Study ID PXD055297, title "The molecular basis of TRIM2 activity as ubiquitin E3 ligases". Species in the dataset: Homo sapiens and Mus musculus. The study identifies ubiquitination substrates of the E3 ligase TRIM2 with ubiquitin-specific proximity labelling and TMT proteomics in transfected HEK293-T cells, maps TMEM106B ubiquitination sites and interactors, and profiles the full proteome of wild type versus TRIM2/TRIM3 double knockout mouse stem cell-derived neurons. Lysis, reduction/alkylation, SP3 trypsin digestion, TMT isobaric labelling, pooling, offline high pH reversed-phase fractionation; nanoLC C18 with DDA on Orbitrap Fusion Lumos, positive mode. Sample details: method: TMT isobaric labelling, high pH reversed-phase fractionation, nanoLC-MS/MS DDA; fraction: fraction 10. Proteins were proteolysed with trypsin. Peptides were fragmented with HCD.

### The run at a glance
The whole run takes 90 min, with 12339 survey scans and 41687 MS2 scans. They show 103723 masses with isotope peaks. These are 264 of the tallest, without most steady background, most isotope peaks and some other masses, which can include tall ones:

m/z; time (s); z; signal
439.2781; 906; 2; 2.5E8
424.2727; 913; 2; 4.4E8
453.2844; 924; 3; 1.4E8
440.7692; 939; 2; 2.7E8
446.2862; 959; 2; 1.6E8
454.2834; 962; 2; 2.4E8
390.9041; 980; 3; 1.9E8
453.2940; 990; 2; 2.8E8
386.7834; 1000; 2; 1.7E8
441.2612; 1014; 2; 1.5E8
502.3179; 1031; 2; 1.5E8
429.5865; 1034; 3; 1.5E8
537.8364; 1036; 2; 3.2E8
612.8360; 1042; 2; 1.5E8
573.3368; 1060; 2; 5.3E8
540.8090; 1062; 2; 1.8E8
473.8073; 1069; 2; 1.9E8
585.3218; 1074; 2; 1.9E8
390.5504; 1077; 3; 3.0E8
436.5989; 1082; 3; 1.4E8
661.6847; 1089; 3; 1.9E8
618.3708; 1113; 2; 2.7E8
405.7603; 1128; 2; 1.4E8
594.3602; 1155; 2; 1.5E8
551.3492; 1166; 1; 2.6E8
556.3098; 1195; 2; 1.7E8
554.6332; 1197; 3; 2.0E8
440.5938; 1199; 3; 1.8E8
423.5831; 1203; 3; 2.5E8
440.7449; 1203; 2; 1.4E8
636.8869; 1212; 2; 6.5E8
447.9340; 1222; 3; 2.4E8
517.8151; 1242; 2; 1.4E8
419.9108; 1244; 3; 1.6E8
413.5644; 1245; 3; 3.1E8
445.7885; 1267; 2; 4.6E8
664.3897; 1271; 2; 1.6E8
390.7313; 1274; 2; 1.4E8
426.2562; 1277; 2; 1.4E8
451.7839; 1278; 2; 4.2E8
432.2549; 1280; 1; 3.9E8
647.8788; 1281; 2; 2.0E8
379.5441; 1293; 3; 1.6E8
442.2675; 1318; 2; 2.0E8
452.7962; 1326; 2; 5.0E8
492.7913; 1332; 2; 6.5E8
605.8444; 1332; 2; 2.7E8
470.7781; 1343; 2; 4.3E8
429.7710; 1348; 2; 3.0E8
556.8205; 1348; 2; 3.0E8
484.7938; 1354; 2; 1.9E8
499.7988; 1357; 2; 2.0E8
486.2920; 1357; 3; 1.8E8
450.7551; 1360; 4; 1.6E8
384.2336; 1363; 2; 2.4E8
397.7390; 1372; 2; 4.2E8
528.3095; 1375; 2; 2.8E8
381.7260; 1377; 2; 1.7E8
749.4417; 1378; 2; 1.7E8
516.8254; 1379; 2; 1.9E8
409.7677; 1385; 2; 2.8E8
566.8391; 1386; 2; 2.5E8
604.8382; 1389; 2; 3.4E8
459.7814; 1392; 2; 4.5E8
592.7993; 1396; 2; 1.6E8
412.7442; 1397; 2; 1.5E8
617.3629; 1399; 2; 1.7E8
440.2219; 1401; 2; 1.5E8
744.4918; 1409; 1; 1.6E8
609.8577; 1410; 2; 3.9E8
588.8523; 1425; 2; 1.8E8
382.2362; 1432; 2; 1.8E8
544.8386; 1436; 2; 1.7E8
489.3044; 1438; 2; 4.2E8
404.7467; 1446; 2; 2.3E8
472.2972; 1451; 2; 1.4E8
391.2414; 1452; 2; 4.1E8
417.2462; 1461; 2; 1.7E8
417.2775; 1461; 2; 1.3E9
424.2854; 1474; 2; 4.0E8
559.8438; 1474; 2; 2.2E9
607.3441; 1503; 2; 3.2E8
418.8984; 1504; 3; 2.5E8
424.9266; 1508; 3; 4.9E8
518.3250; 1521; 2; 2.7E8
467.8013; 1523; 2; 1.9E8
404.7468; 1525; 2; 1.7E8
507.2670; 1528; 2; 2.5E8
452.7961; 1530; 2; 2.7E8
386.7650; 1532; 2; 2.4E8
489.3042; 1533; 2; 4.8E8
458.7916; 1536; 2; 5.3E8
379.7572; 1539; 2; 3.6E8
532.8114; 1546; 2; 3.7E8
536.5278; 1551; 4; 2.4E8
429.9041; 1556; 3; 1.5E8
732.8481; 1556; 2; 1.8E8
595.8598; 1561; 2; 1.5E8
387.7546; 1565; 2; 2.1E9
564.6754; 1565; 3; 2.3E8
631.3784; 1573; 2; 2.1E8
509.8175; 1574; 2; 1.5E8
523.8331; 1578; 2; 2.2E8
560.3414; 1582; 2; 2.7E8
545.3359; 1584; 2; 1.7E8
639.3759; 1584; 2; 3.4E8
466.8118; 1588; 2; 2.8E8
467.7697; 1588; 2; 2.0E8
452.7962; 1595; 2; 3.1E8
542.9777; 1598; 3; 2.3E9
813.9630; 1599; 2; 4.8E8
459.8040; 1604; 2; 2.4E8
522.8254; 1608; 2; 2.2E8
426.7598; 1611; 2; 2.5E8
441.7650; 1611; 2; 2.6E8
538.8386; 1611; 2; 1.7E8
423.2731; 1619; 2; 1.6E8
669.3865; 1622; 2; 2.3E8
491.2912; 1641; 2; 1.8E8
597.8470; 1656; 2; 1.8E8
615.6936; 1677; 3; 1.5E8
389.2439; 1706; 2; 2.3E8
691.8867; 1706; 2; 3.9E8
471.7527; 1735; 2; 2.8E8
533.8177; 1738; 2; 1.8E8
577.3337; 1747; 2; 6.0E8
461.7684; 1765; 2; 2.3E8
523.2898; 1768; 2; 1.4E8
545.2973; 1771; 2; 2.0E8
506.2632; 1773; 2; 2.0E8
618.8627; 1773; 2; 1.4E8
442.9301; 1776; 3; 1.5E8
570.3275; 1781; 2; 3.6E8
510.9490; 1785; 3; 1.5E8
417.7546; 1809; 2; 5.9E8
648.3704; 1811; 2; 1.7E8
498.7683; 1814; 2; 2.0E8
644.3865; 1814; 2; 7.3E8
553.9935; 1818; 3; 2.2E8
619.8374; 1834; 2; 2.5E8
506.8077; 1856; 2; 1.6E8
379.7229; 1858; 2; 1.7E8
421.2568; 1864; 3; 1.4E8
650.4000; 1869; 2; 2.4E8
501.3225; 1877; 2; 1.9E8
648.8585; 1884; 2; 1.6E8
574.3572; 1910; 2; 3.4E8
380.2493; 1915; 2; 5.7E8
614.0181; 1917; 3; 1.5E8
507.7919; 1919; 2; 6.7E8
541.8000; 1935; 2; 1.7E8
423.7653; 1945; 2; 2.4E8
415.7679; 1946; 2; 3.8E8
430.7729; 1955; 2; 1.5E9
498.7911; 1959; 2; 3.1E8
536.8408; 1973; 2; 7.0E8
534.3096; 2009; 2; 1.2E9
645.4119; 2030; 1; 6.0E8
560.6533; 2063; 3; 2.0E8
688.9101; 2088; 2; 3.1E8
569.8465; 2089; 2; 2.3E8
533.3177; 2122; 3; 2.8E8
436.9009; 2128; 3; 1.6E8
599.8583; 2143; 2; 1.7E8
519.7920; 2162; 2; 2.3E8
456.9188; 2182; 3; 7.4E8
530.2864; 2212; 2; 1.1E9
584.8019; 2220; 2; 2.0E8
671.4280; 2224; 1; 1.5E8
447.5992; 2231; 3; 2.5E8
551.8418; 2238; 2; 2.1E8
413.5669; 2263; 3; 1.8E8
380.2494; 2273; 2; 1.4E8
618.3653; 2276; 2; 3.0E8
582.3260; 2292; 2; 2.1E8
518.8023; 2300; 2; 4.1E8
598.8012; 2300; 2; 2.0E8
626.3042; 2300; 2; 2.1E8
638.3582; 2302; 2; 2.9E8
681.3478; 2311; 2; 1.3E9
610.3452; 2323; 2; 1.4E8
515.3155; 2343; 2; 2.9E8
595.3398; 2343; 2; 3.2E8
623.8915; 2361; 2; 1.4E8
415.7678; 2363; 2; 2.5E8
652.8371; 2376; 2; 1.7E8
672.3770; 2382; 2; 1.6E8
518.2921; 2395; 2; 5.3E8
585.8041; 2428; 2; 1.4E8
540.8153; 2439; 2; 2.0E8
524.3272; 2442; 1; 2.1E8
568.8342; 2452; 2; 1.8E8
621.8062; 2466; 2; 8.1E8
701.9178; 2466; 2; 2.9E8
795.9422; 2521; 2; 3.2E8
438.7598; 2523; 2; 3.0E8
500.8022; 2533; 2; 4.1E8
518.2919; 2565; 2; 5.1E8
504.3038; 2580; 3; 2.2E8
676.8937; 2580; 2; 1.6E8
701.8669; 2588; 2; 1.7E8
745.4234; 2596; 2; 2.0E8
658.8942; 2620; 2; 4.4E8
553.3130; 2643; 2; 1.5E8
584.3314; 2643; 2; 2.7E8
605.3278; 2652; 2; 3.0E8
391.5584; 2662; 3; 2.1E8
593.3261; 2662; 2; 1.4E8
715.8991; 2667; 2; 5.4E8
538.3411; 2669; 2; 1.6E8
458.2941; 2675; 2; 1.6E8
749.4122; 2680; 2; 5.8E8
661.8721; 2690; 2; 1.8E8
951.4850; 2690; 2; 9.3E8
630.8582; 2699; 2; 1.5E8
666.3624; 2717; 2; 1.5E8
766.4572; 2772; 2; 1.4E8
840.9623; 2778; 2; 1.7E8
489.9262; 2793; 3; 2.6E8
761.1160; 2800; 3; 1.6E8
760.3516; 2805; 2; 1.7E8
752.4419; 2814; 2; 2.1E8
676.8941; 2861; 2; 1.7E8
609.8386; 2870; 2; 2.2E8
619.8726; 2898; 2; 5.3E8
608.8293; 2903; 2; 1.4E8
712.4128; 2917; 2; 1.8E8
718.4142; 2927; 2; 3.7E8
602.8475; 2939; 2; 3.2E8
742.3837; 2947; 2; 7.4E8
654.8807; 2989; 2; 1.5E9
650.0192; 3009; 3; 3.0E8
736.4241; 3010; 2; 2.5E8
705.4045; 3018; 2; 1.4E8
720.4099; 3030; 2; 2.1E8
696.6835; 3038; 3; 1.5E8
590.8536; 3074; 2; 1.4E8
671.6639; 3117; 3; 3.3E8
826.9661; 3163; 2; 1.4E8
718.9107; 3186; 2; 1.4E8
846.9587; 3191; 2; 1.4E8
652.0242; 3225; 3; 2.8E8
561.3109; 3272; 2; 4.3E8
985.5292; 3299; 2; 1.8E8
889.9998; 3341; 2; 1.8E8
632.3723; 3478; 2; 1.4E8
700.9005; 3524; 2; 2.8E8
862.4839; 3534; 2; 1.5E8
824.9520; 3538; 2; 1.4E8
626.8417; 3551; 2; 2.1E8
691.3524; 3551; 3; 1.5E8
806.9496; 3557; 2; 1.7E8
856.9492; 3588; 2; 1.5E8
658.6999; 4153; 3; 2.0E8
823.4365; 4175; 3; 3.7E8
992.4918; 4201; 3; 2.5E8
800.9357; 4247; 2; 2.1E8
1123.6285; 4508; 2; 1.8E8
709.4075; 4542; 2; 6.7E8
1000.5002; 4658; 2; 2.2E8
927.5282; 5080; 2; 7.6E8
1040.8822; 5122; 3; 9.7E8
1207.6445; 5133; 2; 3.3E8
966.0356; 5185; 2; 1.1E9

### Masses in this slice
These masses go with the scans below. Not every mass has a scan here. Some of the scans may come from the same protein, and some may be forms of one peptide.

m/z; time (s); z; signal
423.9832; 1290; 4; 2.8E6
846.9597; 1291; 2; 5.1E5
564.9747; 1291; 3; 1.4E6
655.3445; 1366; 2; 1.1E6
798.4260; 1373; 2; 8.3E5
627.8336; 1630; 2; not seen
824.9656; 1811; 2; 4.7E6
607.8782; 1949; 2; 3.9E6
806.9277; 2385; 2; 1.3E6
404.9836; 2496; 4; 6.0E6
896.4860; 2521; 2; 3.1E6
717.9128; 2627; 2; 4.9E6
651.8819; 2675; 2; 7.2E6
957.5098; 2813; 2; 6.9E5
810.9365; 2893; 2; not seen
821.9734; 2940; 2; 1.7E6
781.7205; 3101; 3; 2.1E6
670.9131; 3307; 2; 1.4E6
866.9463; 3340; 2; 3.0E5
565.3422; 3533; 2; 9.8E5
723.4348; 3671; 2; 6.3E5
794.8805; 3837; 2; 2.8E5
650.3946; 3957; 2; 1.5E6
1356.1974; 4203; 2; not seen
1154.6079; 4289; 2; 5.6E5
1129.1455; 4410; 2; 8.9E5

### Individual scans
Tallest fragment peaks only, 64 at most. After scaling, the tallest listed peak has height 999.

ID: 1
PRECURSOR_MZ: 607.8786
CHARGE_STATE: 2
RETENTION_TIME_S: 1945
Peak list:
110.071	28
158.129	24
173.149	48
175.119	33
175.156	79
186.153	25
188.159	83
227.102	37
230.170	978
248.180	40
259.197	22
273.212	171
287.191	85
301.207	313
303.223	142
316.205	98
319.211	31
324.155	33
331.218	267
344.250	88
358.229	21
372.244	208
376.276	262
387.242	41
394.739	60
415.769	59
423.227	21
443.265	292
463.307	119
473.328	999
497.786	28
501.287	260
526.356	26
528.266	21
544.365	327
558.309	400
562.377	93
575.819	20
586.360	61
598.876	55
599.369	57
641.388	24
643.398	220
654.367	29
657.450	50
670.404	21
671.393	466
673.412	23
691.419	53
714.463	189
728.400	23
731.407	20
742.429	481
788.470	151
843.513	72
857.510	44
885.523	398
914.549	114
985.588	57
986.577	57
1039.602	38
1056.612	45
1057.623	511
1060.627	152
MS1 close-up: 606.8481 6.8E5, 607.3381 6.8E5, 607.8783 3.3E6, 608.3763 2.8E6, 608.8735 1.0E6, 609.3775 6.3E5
Matched peaks: 376.276 [y1], 473.328 [y2], 843.513 [y5], 914.549 [y6], 301.207 [b1], 372.244 [b2], 501.287 [b3], 742.429 [b5], 273.212 [a1], 344.250 [a2], 598.876 [parent-H2O 2+], 599.369 [parent-NH3 2+], 230.170 [intact tag]
Putative peptide: [+229.1629]-AAEQLPK[+229.1629] [very low, 30%]; alternatively something else [medium, 70%]

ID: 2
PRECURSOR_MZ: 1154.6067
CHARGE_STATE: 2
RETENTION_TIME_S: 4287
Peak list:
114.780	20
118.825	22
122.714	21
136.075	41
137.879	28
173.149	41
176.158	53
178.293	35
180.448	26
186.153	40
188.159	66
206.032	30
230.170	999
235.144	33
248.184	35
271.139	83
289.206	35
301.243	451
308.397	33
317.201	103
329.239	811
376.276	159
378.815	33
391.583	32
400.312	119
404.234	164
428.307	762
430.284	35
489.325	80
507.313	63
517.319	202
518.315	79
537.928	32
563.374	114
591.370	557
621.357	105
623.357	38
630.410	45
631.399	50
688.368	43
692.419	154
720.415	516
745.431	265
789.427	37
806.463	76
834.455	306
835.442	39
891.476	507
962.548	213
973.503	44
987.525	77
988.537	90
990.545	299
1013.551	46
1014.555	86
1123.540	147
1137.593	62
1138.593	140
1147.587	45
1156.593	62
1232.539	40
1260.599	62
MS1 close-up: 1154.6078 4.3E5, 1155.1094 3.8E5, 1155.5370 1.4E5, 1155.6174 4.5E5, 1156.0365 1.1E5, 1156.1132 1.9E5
Matched peaks: 376.276 [y1], 507.313 [y2], 621.357 [y3], 720.415 [y4], 317.201 [b1], 404.234 [b2], 517.319 [b3], 630.410 [b4], 745.431 [b5], 987.525 [b7], 289.206 [a1], 489.325 [a3], 230.170 [intact tag], 988.537 [b7 13C]
Putative peptide: [+229.1629]-SSLLDQNLTEEEVNMK[+229.1629] [high, 99%]

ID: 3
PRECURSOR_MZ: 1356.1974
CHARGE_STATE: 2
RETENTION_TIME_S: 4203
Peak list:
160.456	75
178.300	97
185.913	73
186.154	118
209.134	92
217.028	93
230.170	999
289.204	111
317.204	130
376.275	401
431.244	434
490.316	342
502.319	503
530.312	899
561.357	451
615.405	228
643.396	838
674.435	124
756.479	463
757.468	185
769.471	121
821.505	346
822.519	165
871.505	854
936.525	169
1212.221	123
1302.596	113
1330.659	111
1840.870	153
Matched peaks: 376.275 [y1], 490.316 [y2], 561.357 [y3], 674.435 [y4], 821.505 [y5], 936.525 [y6], 317.204 [b1], 431.244 [b3], 530.312 [b4], 643.396 [b5], 756.479 [b6], 871.505 [b7], 1330.659 [b12], 289.204 [a1], 502.319 [a4], 230.170 [intact tag]
Putative peptide: [+229.1629]-SGGVILN[+0.9840]GEGTDTNTQDFLANK[+229.1629] as its M+1 isotope [fairly high, 90%]

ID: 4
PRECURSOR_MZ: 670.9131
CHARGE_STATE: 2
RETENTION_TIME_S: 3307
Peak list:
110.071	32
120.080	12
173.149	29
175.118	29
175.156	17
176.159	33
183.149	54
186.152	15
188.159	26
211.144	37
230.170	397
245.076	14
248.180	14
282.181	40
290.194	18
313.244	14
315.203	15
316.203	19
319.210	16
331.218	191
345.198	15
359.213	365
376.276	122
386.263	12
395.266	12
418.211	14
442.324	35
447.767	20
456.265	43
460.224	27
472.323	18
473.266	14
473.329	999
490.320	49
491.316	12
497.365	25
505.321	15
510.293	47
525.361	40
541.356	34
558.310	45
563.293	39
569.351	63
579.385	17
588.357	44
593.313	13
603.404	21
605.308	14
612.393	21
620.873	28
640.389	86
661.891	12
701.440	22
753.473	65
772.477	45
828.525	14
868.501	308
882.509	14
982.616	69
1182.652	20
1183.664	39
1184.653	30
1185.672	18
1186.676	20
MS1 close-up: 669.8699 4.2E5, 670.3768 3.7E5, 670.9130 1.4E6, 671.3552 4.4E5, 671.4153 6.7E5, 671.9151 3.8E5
Matched peaks: 376.276 [y1], 473.329 [y2], 588.357 [y3], 701.440 [y4], 772.477 [y5], 982.616 [y7], 359.213 [b1], 456.265 [b2], 569.351 [b3], 640.389 [b4], 753.473 [b5], 868.501 [b6], 331.218 [a1], 541.356 [a3], 612.393 [a4], 183.149 [internal PI-CO], 211.144 [internal PI], 282.181 [internal PIA], 395.266 [internal PIAL], 510.293 [internal PIALD], 230.170 [intact tag]
Putative peptide: [+229.1629]-EPIALDPK[+229.1629] [high, 99%]

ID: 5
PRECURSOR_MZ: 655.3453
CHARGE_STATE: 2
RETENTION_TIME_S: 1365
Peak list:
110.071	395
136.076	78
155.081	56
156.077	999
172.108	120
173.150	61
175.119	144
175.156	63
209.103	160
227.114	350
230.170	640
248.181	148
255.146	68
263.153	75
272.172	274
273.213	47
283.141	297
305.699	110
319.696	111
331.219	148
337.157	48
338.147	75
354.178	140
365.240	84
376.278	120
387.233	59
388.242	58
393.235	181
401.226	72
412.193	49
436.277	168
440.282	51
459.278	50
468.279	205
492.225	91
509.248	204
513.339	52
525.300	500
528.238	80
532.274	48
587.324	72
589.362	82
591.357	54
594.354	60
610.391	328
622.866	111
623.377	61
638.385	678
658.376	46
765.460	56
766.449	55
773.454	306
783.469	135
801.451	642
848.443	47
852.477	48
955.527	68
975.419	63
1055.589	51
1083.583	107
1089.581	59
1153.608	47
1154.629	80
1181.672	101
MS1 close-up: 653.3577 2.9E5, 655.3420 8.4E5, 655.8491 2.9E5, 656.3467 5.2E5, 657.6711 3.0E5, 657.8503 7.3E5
Matched peaks: 156.077 [y1], 227.114 [y2], 412.193 [y4], 509.248 [y5], 331.219 [b1], 468.279 [b2], 525.300 [b3], 638.385 [b4], 801.451 [b5], 401.226 [b5 2+], 955.527 [b7], 1083.583 [b8], 1154.629 [b9], 209.103 [y2-H2O], 338.147 [y3-NH3], 492.225 [y5-NH3], 440.282 [a2], 610.391 [a4], 773.454 [a5], 1055.589 [a8], 155.081 [internal PG], 283.141 [internal PGQ], 354.178 [internal PGQA], 110.071 [immonium H], 136.076 [immonium Y], 230.170 [intact tag]
Putative peptide: [+229.1629]-THGLYPGQAH [high, 99%]

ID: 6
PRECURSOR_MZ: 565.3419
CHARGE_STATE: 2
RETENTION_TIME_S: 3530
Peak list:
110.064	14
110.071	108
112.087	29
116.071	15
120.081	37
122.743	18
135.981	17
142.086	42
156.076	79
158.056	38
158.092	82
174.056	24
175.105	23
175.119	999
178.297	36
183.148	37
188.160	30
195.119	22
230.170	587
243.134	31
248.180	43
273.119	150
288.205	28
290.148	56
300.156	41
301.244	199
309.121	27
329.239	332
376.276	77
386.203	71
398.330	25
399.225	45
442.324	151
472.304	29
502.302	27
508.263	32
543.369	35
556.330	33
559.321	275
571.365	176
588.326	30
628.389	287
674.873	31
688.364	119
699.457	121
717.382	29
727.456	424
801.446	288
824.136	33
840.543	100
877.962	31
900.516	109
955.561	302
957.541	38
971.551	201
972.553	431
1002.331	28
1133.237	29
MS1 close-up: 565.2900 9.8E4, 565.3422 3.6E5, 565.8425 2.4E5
Matched peaks: 175.119 [y1], 290.148 [y2], 502.302 [y4], 559.321 [y5], 688.364 [y6], 801.446 [y7], 329.239 [b1], 442.324 [b2], 571.365 [b3], 628.389 [b4], 727.456 [b5], 840.543 [b6], 955.561 [b7], 158.092 [y1-NH3], 273.119 [y2-NH3], 386.203 [y3-NH3], 301.244 [a1], 543.369 [a3], 699.457 [a5], 243.134 [internal LE], 300.156 [internal LEG], 399.225 [internal LEGV], 112.087 [immonium R-NH3], 230.170 [intact tag]
Putative peptide: [+229.1629]-VLEGVIDR [high, 99%]

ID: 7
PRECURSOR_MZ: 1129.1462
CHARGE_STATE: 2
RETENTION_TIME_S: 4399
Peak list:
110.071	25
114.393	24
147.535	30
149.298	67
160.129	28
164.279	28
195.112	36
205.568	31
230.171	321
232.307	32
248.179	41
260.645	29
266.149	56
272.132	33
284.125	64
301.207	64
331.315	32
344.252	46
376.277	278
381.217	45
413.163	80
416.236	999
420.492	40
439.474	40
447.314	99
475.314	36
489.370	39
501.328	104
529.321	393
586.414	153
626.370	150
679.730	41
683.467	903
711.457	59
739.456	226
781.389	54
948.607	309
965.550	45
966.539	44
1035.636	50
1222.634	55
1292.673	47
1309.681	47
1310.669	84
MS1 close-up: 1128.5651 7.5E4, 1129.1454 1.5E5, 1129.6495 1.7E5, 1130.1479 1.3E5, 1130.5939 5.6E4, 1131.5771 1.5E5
Matched peaks: 376.277 [y1], 586.414 [y3], 683.467 [y4], 948.607 [y7], 1035.636 [y8], 301.207 [b1], 416.236 [b2], 529.321 [b3], 626.370 [b4], 739.456 [b5], 965.550 [b7], 1222.634 [b10], 1309.681 [b11], 501.328 [a3], 711.457 [a5], 195.112 [internal PP], 266.149 [internal PPA], 284.125 [internal PEG], 230.171 [intact tag]
Putative peptide: [+229.1629]-ADIPLPEGEASPPAPPLK[+229.1629] [high, 99%]

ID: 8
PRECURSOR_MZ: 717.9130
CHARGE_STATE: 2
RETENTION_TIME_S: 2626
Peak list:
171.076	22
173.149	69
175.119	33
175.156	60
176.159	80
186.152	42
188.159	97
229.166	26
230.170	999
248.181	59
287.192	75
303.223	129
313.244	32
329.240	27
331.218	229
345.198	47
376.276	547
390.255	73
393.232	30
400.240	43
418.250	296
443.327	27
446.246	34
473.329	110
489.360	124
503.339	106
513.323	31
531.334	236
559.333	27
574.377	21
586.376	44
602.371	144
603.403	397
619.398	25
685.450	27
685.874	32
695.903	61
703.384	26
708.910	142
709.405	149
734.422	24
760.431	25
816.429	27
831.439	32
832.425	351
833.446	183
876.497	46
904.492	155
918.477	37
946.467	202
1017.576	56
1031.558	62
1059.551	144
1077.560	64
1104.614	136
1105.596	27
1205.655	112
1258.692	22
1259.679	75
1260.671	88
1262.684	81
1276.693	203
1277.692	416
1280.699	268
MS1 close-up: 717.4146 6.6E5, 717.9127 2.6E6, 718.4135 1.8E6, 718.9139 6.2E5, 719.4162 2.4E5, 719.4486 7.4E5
Matched peaks: 376.276 [y1], 489.360 [y2], 603.403 [y3], 904.492 [y6], 1017.576 [y7], 1104.614 [y8], 331.218 [b1], 418.250 [b2], 531.334 [b3], 602.371 [b4], 832.425 [b6], 946.467 [b7], 1059.551 [b8], 586.376 [y3-NH3], 816.429 [y5-NH3], 400.240 [b2-H2O], 513.323 [b3-H2O], 303.223 [a1], 390.255 [a2], 503.339 [a3], 574.377 [a4], 918.477 [a7], 1031.558 [a8], 708.910 [parent-H2O 2+], 709.405 [parent-NH3 2+], 230.170 [intact tag]
Putative peptide: [+229.1629]-TSLADDNLK[+229.1629] [high, 99%]

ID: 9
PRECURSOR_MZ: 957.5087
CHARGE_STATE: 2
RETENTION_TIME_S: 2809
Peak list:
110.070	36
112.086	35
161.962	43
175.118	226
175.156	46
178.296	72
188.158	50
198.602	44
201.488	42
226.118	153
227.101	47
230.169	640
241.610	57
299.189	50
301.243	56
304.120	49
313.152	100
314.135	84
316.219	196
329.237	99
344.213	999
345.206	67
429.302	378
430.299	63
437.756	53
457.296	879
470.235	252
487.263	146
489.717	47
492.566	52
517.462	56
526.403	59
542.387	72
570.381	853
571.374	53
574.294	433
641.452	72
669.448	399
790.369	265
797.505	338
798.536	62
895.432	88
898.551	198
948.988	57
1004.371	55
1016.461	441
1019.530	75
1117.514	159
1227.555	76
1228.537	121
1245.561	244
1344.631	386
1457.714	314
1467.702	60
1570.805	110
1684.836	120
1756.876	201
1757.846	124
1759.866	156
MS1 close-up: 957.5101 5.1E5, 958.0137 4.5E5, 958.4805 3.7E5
Matched peaks: 175.118 [y1], 487.263 [y4], 574.294 [y5], 790.369 [y7], 1016.461 [y9], 1117.514 [y10], 1245.561 [y11], 1344.631 [y12], 1457.714 [y13], 1570.805 [y14], 344.213 [b1], 457.296 [b2], 570.381 [b3], 669.448 [b4], 797.505 [b5], 898.551 [b6], 470.235 [y4-NH3], 1227.555 [y11-H2O], 1228.537 [y11-NH3], 316.219 [a1], 429.302 [a2], 542.387 [a3], 641.452 [a4], 948.988 [parent-NH3 2+], 226.118 [internal PQ], 227.101 [internal PE], 313.152 [internal SPQ], 314.135 [internal PES], 112.086 [immonium R-NH3], 230.169 [intact tag]
Putative peptide: [+229.1629]-NILVQTPESESPQSR [high, 99%]

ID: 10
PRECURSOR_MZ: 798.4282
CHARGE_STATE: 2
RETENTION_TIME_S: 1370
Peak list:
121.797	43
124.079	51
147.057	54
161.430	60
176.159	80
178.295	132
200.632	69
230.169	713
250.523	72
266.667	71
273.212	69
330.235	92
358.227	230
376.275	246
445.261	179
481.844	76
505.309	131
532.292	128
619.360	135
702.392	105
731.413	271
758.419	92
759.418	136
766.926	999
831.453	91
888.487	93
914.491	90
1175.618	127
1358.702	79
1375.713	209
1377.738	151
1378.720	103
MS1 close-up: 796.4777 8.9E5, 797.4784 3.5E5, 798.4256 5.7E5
Matched peaks: 376.275 [y1], 619.360 [y3], 358.227 [b1], 445.261 [b2], 532.292 [b3], 759.418 [b5], 702.392 [y4-CH4SO], 330.235 [a1], 230.169 [intact tag]
Putative peptide: [+229.1629]-QSSINAM[+15.9949]NEK[+229.1629] [high, 99%]

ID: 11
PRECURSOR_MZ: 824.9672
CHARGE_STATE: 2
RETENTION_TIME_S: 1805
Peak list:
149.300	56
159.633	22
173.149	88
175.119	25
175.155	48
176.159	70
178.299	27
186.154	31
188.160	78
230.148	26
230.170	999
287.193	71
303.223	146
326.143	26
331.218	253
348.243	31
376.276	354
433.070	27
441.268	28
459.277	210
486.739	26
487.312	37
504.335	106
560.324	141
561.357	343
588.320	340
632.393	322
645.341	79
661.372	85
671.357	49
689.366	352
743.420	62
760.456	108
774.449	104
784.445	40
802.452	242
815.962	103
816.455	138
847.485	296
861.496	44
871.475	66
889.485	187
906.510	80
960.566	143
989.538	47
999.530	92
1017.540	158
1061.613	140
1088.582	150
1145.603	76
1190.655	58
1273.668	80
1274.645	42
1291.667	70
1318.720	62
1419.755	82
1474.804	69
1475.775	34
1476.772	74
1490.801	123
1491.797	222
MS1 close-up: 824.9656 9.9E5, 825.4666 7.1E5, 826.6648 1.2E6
Matched peaks: 376.276 [y1], 504.335 [y2], 561.357 [y3], 632.393 [y4], 760.456 [y5], 847.485 [y6], 960.566 [y7], 1061.613 [y8], 1190.655 [y9], 1318.720 [y10], 331.218 [b1], 459.277 [b2], 588.320 [b3], 689.366 [b4], 802.452 [b5], 889.485 [b6], 1017.540 [b7], 1088.582 [b8], 1145.603 [b9], 1273.668 [b10], 487.312 [y2-NH3], 743.420 [y5-NH3], 441.268 [b2-H2O], 671.357 [b4-H2O], 784.445 [b5-H2O], 871.475 [b6-H2O], 999.530 [b7-H2O], 303.223 [a1], 560.324 [a3], 661.372 [a4], 815.962 [parent-H2O 2+], 816.455 [parent-NH3 2+], 230.170 [intact tag]
Putative peptide: [+229.1629]-TQETLSQAGQK[+229.1629] [high, 99%]

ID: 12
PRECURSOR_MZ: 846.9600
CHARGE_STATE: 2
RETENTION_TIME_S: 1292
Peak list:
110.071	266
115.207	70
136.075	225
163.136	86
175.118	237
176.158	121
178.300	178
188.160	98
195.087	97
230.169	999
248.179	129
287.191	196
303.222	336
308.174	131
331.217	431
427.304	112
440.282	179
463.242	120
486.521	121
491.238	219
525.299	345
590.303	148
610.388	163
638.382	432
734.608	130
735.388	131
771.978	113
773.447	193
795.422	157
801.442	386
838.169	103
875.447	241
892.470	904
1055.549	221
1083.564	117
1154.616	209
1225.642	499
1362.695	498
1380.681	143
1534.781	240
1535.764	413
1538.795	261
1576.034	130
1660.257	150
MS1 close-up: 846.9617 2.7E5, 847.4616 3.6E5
Relative to scan 5, this peptide measures about 383.23 Da heavier. The peaks in common include scan 5's b1, b3, b4, b5, b8 and b9. Moved by the same mass: scan 5's y4 to 795.422 (y7 here), y5 to 892.470 (y8 here).
Matched peaks: 175.118 [y1], 795.422 [y7], 892.470 [y8], 1055.549 [y9], 1225.642 [y11], 1362.695 [y12], 331.217 [b1], 525.299 [b3], 638.382 [b4], 801.442 [b5], 1083.564 [b8], 1154.616 [b9], 875.447 [y8-NH3], 303.222 [a1], 440.282 [a2], 610.388 [a4], 773.447 [a5], 195.087 [internal HG], 308.174 [internal HGL], 491.238 [internal PGQAH], 590.303 [internal PGQAHV], 110.071 [immonium H], 136.075 [immonium Y], 230.169 [intact tag]
Putative peptide: [+229.1629]-THGLYPGQAHVQR [high, 99%]

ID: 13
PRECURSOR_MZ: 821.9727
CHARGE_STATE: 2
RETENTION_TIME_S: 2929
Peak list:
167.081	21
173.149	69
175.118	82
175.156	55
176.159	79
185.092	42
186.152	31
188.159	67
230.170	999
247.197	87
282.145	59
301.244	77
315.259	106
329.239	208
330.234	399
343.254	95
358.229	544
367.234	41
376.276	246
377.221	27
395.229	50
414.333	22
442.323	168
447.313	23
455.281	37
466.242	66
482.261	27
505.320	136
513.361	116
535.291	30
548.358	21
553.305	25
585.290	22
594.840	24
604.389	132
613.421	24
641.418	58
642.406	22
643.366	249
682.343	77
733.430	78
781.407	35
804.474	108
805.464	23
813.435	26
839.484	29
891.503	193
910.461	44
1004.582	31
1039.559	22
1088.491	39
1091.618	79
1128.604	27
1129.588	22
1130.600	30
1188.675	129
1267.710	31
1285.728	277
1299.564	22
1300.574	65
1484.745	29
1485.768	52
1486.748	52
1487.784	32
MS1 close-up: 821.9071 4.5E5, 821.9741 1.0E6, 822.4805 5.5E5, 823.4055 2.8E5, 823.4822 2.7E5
Matched peaks: 376.276 [y1], 505.320 [y2], 604.389 [y3], 733.430 [y4], 804.474 [y5], 891.503 [y6], 1004.582 [y7], 1091.618 [y8], 1188.675 [y9], 594.840 [y9 2+], 1285.728 [y10], 643.366 [y10 2+], 358.229 [b1], 455.281 [b2], 839.484 [b6], 1039.559 [b8], 1267.710 [y10-H2O], 330.234 [a1], 167.081 [internal PS-H2O], 185.092 [internal PS], 282.145 [internal PPS], 395.229 [internal PPSI], 482.261 [internal PPSIS], 585.290 [internal PSISAE], 230.170 [intact tag]
Putative peptide: [+229.1629]-QPPSISAEVEK[+229.1629] [high, 99%]

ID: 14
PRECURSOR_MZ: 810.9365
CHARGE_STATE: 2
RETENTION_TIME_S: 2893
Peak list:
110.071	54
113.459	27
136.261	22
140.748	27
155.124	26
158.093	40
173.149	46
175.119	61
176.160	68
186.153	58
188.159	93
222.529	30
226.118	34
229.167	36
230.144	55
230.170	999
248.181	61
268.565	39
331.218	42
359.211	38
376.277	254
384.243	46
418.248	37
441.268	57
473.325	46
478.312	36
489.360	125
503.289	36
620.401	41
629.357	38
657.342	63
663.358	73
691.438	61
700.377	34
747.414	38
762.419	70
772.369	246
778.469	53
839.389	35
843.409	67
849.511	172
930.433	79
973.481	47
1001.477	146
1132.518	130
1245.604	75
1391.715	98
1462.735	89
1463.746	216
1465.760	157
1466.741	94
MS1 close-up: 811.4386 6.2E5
Matched peaks: 376.277 [y1], 489.360 [y2], 620.401 [y3], 691.438 [y4], 778.469 [y5], 849.511 [y6], 384.243 [b2], 441.268 [b3], 657.342 [b5], 772.369 [b6], 843.409 [b7], 930.433 [b8], 1001.477 [b9], 1132.518 [b10], 1245.604 [b11], 973.481 [a9], 230.170 [intact tag]
Putative peptide: [+229.1629]-PGGSEDASAMLK[+229.1629] [high, 99%]

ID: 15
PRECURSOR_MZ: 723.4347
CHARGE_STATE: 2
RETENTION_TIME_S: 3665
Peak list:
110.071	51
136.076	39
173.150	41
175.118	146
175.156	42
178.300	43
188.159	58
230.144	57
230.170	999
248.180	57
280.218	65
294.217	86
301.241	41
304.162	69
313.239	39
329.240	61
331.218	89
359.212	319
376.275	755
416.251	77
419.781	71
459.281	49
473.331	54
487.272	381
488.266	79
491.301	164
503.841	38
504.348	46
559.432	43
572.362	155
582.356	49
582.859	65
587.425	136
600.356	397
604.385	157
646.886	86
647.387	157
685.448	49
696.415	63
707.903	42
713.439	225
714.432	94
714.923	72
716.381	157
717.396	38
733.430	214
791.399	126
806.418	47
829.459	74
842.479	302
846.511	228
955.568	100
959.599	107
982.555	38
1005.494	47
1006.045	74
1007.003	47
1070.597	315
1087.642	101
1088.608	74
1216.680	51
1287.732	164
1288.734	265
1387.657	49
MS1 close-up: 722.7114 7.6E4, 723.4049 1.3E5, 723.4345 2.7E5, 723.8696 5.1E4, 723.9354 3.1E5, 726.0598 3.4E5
Matched peaks: 376.275 [y1], 491.301 [y2], 604.385 [y3], 733.430 [y4], 846.511 [y5], 959.599 [y6], 1087.642 [y7], 359.212 [b1], 487.272 [b2], 600.356 [b3], 713.439 [b4], 842.479 [b5], 955.568 [b6], 1070.597 [b7], 696.415 [b4-NH3], 331.218 [a1], 459.281 [a2], 572.362 [a3], 685.448 [a4], 714.432 [parent-H2O 2+], 714.923 [parent-NH3 2+], 230.170 [intact tag]
Putative peptide: [+229.1629]-EQIIELDK[+229.1629] [high, 99%]

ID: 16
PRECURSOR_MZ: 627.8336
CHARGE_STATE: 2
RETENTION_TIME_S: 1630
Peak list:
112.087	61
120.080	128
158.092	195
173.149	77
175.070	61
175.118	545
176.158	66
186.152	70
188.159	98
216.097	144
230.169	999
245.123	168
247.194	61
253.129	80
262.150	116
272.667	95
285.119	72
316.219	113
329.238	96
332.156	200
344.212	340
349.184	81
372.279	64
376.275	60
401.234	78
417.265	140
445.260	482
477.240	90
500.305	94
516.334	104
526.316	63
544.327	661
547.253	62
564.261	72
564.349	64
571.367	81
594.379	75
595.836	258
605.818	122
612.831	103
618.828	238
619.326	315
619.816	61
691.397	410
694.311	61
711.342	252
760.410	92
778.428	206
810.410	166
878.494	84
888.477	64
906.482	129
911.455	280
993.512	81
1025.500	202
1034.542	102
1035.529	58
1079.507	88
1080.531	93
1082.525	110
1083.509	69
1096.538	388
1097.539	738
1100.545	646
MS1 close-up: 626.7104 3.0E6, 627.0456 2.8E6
Matched peaks: 175.118 [y1], 262.150 [y2], 349.184 [y3], 477.240 [y4], 711.342 [y6], 810.410 [y7], 911.455 [y8], 344.212 [b1], 445.260 [b2], 544.327 [b3], 691.397 [b4], 778.428 [b5], 906.482 [b6], 993.512 [b7], 158.092 [y1-NH3], 245.123 [y2-NH3], 332.156 [y3-NH3], 694.311 [y6-NH3], 526.316 [b3-H2O], 760.410 [b5-H2O], 888.477 [b6-H2O], 316.219 [a1], 417.265 [a2], 516.334 [a3], 878.494 [a6], 618.828 [parent-H2O 2+], 619.326 [parent-NH3 2+], 175.070 [internal SS], 216.097 [internal SQ], 112.087 [immonium R-NH3], 120.080 [immonium F], 230.169 [intact tag]
Putative peptide: [+229.1629]-NTVFSQSSR [high, 99%]

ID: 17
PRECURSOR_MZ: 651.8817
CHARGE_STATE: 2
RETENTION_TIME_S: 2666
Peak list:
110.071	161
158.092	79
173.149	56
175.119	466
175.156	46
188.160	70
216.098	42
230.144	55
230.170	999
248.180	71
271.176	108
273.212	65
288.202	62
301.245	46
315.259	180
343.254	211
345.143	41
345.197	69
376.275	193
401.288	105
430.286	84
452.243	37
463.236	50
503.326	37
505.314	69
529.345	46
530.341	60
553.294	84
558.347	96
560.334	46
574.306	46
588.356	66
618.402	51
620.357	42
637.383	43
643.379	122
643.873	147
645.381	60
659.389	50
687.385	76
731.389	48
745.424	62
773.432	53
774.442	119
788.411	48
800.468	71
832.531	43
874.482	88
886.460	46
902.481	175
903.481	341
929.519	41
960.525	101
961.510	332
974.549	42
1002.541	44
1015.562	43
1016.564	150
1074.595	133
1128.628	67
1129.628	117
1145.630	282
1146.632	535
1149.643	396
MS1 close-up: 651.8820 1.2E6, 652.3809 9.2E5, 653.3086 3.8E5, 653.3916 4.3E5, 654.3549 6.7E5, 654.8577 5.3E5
Matched peaks: 175.119 [y1], 288.202 [y2], 401.288 [y3], 745.424 [y6], 960.525 [y8], 343.254 [b1], 430.286 [b2], 558.347 [b3], 645.381 [b4], 773.432 [b5], 902.481 [b6], 1015.562 [b7], 1128.628 [b8], 158.092 [y1-NH3], 271.176 [y2-NH3], 315.259 [a1], 530.341 [a3], 874.482 [a6], 643.379 [parent-NH3 2+], 345.143 [internal SQE], 230.170 [intact tag]
Putative peptide: [+229.1629]-LSQSQEILR [high, 99%]

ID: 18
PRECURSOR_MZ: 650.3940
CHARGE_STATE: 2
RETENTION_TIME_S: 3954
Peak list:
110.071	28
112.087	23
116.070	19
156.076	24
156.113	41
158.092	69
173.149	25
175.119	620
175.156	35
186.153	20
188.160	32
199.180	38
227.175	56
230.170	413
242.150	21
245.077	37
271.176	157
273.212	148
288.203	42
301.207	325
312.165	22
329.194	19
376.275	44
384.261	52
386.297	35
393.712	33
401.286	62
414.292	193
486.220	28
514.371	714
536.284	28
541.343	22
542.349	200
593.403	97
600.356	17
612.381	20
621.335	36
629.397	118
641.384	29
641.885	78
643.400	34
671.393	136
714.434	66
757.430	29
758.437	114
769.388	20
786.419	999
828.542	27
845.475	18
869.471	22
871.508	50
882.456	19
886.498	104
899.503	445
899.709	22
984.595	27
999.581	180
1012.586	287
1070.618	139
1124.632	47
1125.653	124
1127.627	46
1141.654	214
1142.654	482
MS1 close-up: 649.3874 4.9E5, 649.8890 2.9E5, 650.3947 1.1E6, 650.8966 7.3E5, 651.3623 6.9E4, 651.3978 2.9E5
Matched peaks: 175.119 [y1], 288.203 [y2], 401.286 [y3], 514.371 [y4], 629.397 [y5], 758.437 [y6], 886.498 [y7], 999.581 [y8], 301.207 [b1], 414.292 [b2], 542.349 [b3], 671.393 [b4], 786.419 [b5], 899.503 [b6], 1012.586 [b7], 158.092 [y1-NH3], 271.176 [y2-NH3], 384.261 [y3-NH3], 869.471 [y7-NH3], 769.388 [b5-NH3], 273.212 [a1], 386.297 [a2], 643.400 [a4], 871.508 [a6], 984.595 [a7], 641.384 [parent-H2O 2+], 641.885 [parent-NH3 2+], 199.180 [internal IL-CO], 227.175 [internal IL], 242.150 [internal LQ], 245.077 [internal ED], 486.220 [internal LQED], 112.087 [immonium R-NH3], 230.170 [intact tag]
Putative peptide: [+229.1629]-ALQEDILLR [high, 99%]

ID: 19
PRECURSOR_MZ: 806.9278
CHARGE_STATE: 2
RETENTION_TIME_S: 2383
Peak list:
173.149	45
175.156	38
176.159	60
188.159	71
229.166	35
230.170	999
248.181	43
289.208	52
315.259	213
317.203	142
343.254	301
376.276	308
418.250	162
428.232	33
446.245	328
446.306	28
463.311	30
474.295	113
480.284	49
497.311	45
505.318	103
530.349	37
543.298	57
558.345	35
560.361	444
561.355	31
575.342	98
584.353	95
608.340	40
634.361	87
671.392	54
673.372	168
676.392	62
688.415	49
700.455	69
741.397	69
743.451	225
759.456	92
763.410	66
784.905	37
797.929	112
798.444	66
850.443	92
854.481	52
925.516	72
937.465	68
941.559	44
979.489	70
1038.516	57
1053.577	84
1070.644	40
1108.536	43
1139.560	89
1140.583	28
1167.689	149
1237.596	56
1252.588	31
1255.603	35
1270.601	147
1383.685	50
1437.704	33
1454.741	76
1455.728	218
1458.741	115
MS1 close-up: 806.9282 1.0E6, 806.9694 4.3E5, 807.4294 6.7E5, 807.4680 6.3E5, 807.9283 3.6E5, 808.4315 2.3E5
Matched peaks: 376.276 [y1], 505.318 [y2], 634.361 [y3], 937.465 [y6], 1038.516 [y7], 1139.560 [y8], 1270.601 [y9], 343.254 [b1], 474.295 [b2], 575.342 [b3], 676.392 [b4], 979.489 [b7], 1108.536 [b8], 1252.588 [y9-H2O], 315.259 [a1], 797.929 [parent-H2O 2+], 230.170 [intact tag]
Putative peptide: [+229.1629]-IMTTSSEEEK[+229.1629] [high, 99%]

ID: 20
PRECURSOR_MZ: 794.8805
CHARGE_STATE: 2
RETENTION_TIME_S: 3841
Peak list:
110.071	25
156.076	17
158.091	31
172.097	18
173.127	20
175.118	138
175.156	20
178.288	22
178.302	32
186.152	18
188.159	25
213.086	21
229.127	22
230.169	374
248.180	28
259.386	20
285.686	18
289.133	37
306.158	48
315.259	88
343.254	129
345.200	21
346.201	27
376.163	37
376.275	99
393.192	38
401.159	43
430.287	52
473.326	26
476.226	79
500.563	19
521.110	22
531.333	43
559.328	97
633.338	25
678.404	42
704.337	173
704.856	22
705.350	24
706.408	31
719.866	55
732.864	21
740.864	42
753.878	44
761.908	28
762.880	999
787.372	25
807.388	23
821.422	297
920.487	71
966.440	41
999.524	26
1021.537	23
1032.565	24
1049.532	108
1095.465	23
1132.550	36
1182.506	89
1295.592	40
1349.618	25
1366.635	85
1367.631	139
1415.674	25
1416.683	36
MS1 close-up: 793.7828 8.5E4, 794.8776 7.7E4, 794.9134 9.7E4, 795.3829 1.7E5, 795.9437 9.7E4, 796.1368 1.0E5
Matched peaks: 175.118 [y1], 306.158 [y2], 393.192 [y3], 343.254 [b1], 430.287 [b2], 559.328 [b3], 821.422 [b5], 920.487 [b6], 1049.532 [b7], 158.091 [y1-NH3], 289.133 [y2-NH3], 376.163 [y3-NH3], 476.226 [y4-CH4SO], 704.337 [y6-CH4SO], 1182.506 [y10-CH4SO], 315.259 [a1], 531.333 [a3], 1021.537 [a7], 762.880 [parent-CH4SO 2+], 230.169 [intact tag]
Putative peptide: [+229.1629]-LSEFDVEM[+15.9949]SMR [high, 99%]

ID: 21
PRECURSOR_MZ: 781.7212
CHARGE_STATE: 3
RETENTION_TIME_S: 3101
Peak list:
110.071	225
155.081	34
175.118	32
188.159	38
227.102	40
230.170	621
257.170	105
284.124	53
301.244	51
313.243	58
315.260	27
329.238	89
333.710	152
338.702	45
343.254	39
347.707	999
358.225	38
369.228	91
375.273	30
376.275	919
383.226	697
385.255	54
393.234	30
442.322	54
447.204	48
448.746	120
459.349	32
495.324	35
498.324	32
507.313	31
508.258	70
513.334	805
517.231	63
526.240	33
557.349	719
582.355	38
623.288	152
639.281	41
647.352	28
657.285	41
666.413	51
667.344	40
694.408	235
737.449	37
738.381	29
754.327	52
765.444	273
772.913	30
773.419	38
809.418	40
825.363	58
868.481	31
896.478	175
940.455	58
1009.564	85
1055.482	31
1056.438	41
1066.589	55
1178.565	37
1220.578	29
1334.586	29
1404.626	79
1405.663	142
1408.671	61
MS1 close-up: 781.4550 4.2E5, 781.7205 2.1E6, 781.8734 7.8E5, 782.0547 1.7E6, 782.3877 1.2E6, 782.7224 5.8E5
Matched peaks: 376.275 [y1], 513.334 [y2], 257.170 [y2 2+], 447.204 [y5 2+], 526.240 [y7 2+], 639.281 [y9 2+], 1334.586 [y10], 329.238 [b1], 442.322 [b2], 557.349 [b3], 694.408 [b4], 347.707 [b4 2+], 765.444 [b5], 383.226 [b5 2+], 896.478 [b6], 448.746 [b6 2+], 1009.564 [b7], 1066.589 [b8], 495.324 [y2-H2O], 517.231 [y7-H2O 2+], 338.702 [b4-H2O 2+], 301.244 [a1], 666.413 [a4], 737.449 [a5], 155.081 [internal GP], 227.102 [internal PE], 284.124 [internal GPE], 110.071 [immonium H], 230.170 [intact tag]
Putative peptide: [+229.1629]-VLDHAMIGPEGTDNC[+47.9847]HK[+229.1629] [fairly high, 85%]; alternatively something else [very low, 15%]

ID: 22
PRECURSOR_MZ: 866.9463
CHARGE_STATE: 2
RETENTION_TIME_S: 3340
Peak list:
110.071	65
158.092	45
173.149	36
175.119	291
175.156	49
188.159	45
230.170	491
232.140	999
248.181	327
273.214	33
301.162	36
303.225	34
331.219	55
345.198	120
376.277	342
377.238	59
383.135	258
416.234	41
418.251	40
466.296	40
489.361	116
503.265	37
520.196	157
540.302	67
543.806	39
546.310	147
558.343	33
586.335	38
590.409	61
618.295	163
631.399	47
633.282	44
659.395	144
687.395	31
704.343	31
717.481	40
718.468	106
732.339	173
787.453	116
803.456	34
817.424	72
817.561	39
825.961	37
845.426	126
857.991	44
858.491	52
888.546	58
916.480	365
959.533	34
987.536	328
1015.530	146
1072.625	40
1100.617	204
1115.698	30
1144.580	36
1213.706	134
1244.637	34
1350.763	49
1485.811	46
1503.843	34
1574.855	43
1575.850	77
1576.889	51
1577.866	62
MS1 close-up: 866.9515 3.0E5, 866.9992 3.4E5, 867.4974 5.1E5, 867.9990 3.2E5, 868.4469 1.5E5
Matched peaks: 175.119 [y1], 232.140 [y2], 383.135 [y3], 520.196 [y4], 633.282 [y5], 331.219 [b1], 418.251 [b2], 546.310 [b3], 659.395 [b4], 787.453 [b5], 987.536 [b7], 1100.617 [b8], 1213.706 [b9], 1350.763 [b10], 158.092 [y1-NH3], 303.225 [a1], 631.399 [a4], 959.533 [a7], 1072.625 [a8], 110.071 [immonium H], 230.170 [intact tag]
Putative peptide: [+229.1629]-TSQLQEALLHC[+47.9847]GR [fairly high, 90%]

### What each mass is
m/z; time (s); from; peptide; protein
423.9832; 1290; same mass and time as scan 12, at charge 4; [+229.1629]-THGLYPGQAHVQR; Atp6v0a2
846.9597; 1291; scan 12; [+229.1629]-THGLYPGQAHVQR; Atp6v0a2
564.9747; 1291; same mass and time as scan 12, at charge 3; [+229.1629]-THGLYPGQAHVQR; Atp6v0a2
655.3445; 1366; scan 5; [+229.1629]-THGLYPGQAH; Atp6v0a2
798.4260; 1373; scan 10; [+229.1629]-QSSINAM[+15.9949]NEK[+229.1629]; Dst
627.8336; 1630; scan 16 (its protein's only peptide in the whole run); [+229.1629]-NTVFSQSSR; Igsf10 (rests on one peptide)
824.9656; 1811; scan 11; [+229.1629]-TQETLSQAGQK[+229.1629]; Tpd52l2
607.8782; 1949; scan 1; [+229.1629]-AAEQLPK[+229.1629] (only a guess); a variant or close relative of Dst, if the peptide is right
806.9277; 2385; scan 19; [+229.1629]-IMTTSSEEEK[+229.1629]; Dst
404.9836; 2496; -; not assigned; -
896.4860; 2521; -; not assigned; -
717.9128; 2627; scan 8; [+229.1629]-TSLADDNLK[+229.1629]; Dst
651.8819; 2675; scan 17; [+229.1629]-LSQSQEILR; Atp6v0a2
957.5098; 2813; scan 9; [+229.1629]-NILVQTPESESPQSR; Trim9
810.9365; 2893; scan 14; [+229.1629]-PGGSEDASAMLK[+229.1629]; Thop1
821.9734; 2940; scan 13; [+229.1629]-QPPSISAEVEK[+229.1629]; Dst
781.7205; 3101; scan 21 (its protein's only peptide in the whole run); [+229.1629]-VLDHAMIGPEGTDNC[+47.9847]HK[+229.1629]; Ctnnbl1 (rests on one peptide)
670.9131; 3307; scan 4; [+229.1629]-EPIALDPK[+229.1629]; Dst
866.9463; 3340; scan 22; [+229.1629]-TSQLQEALLHC[+47.9847]GR; Dst
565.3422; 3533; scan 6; [+229.1629]-VLEGVIDR; Trim9
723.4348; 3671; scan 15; [+229.1629]-EQIIELDK[+229.1629]; Dst
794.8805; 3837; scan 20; [+229.1629]-LSEFDVEM[+15.9949]SMR; Thop1
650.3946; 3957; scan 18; [+229.1629]-ALQEDILLR; Dst
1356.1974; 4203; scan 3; [+229.1629]-SGGVILN[+0.9840]GEGTDTNTQDFLANK[+229.1629] as its M+1 isotope; Dst
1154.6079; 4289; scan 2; [+229.1629]-SSLLDQNLTEEEVNMK[+229.1629]; Dst
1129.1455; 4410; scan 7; [+229.1629]-ADIPLPEGEASPPAPPLK[+229.1629]; Atp6v0a2

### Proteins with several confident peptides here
- Scans 2, 3, 4, 8, 10, 13, 15, 18, 19 and 22: 10 peptides of Dystonin (Dst, Q91ZU6). These scans cover residues 591-606, 4004-4011, 4142-4151, 4388-4409, 5315-5327, 5477-5485, 5717-5726, 5892-5902, 6472-6479 and 6597-6605 of its 7393 residues. Scan 1 may belong here too.
- Scans 5, 7, 12 and 17: 4 peptides of V-type proton ATPase 116 kDa subunit a 2 (Atp6v0a2, P15920). These scans cover residues 75-92, 437-445 and 638-650 of its 856 residues.
- Scans 6 and 9: 2 peptides of E3 ubiquitin-protein ligase TRIM9 (Trim9, Q8C7M3). These scans cover residues 36-50 and 150-157 of its 817 residues.
- Scans 14 and 20: 2 peptides of Thimet oligopeptidase (Thop1, Q8C1A5). These scans cover residues 105-115 and 648-659 of its 687 residues.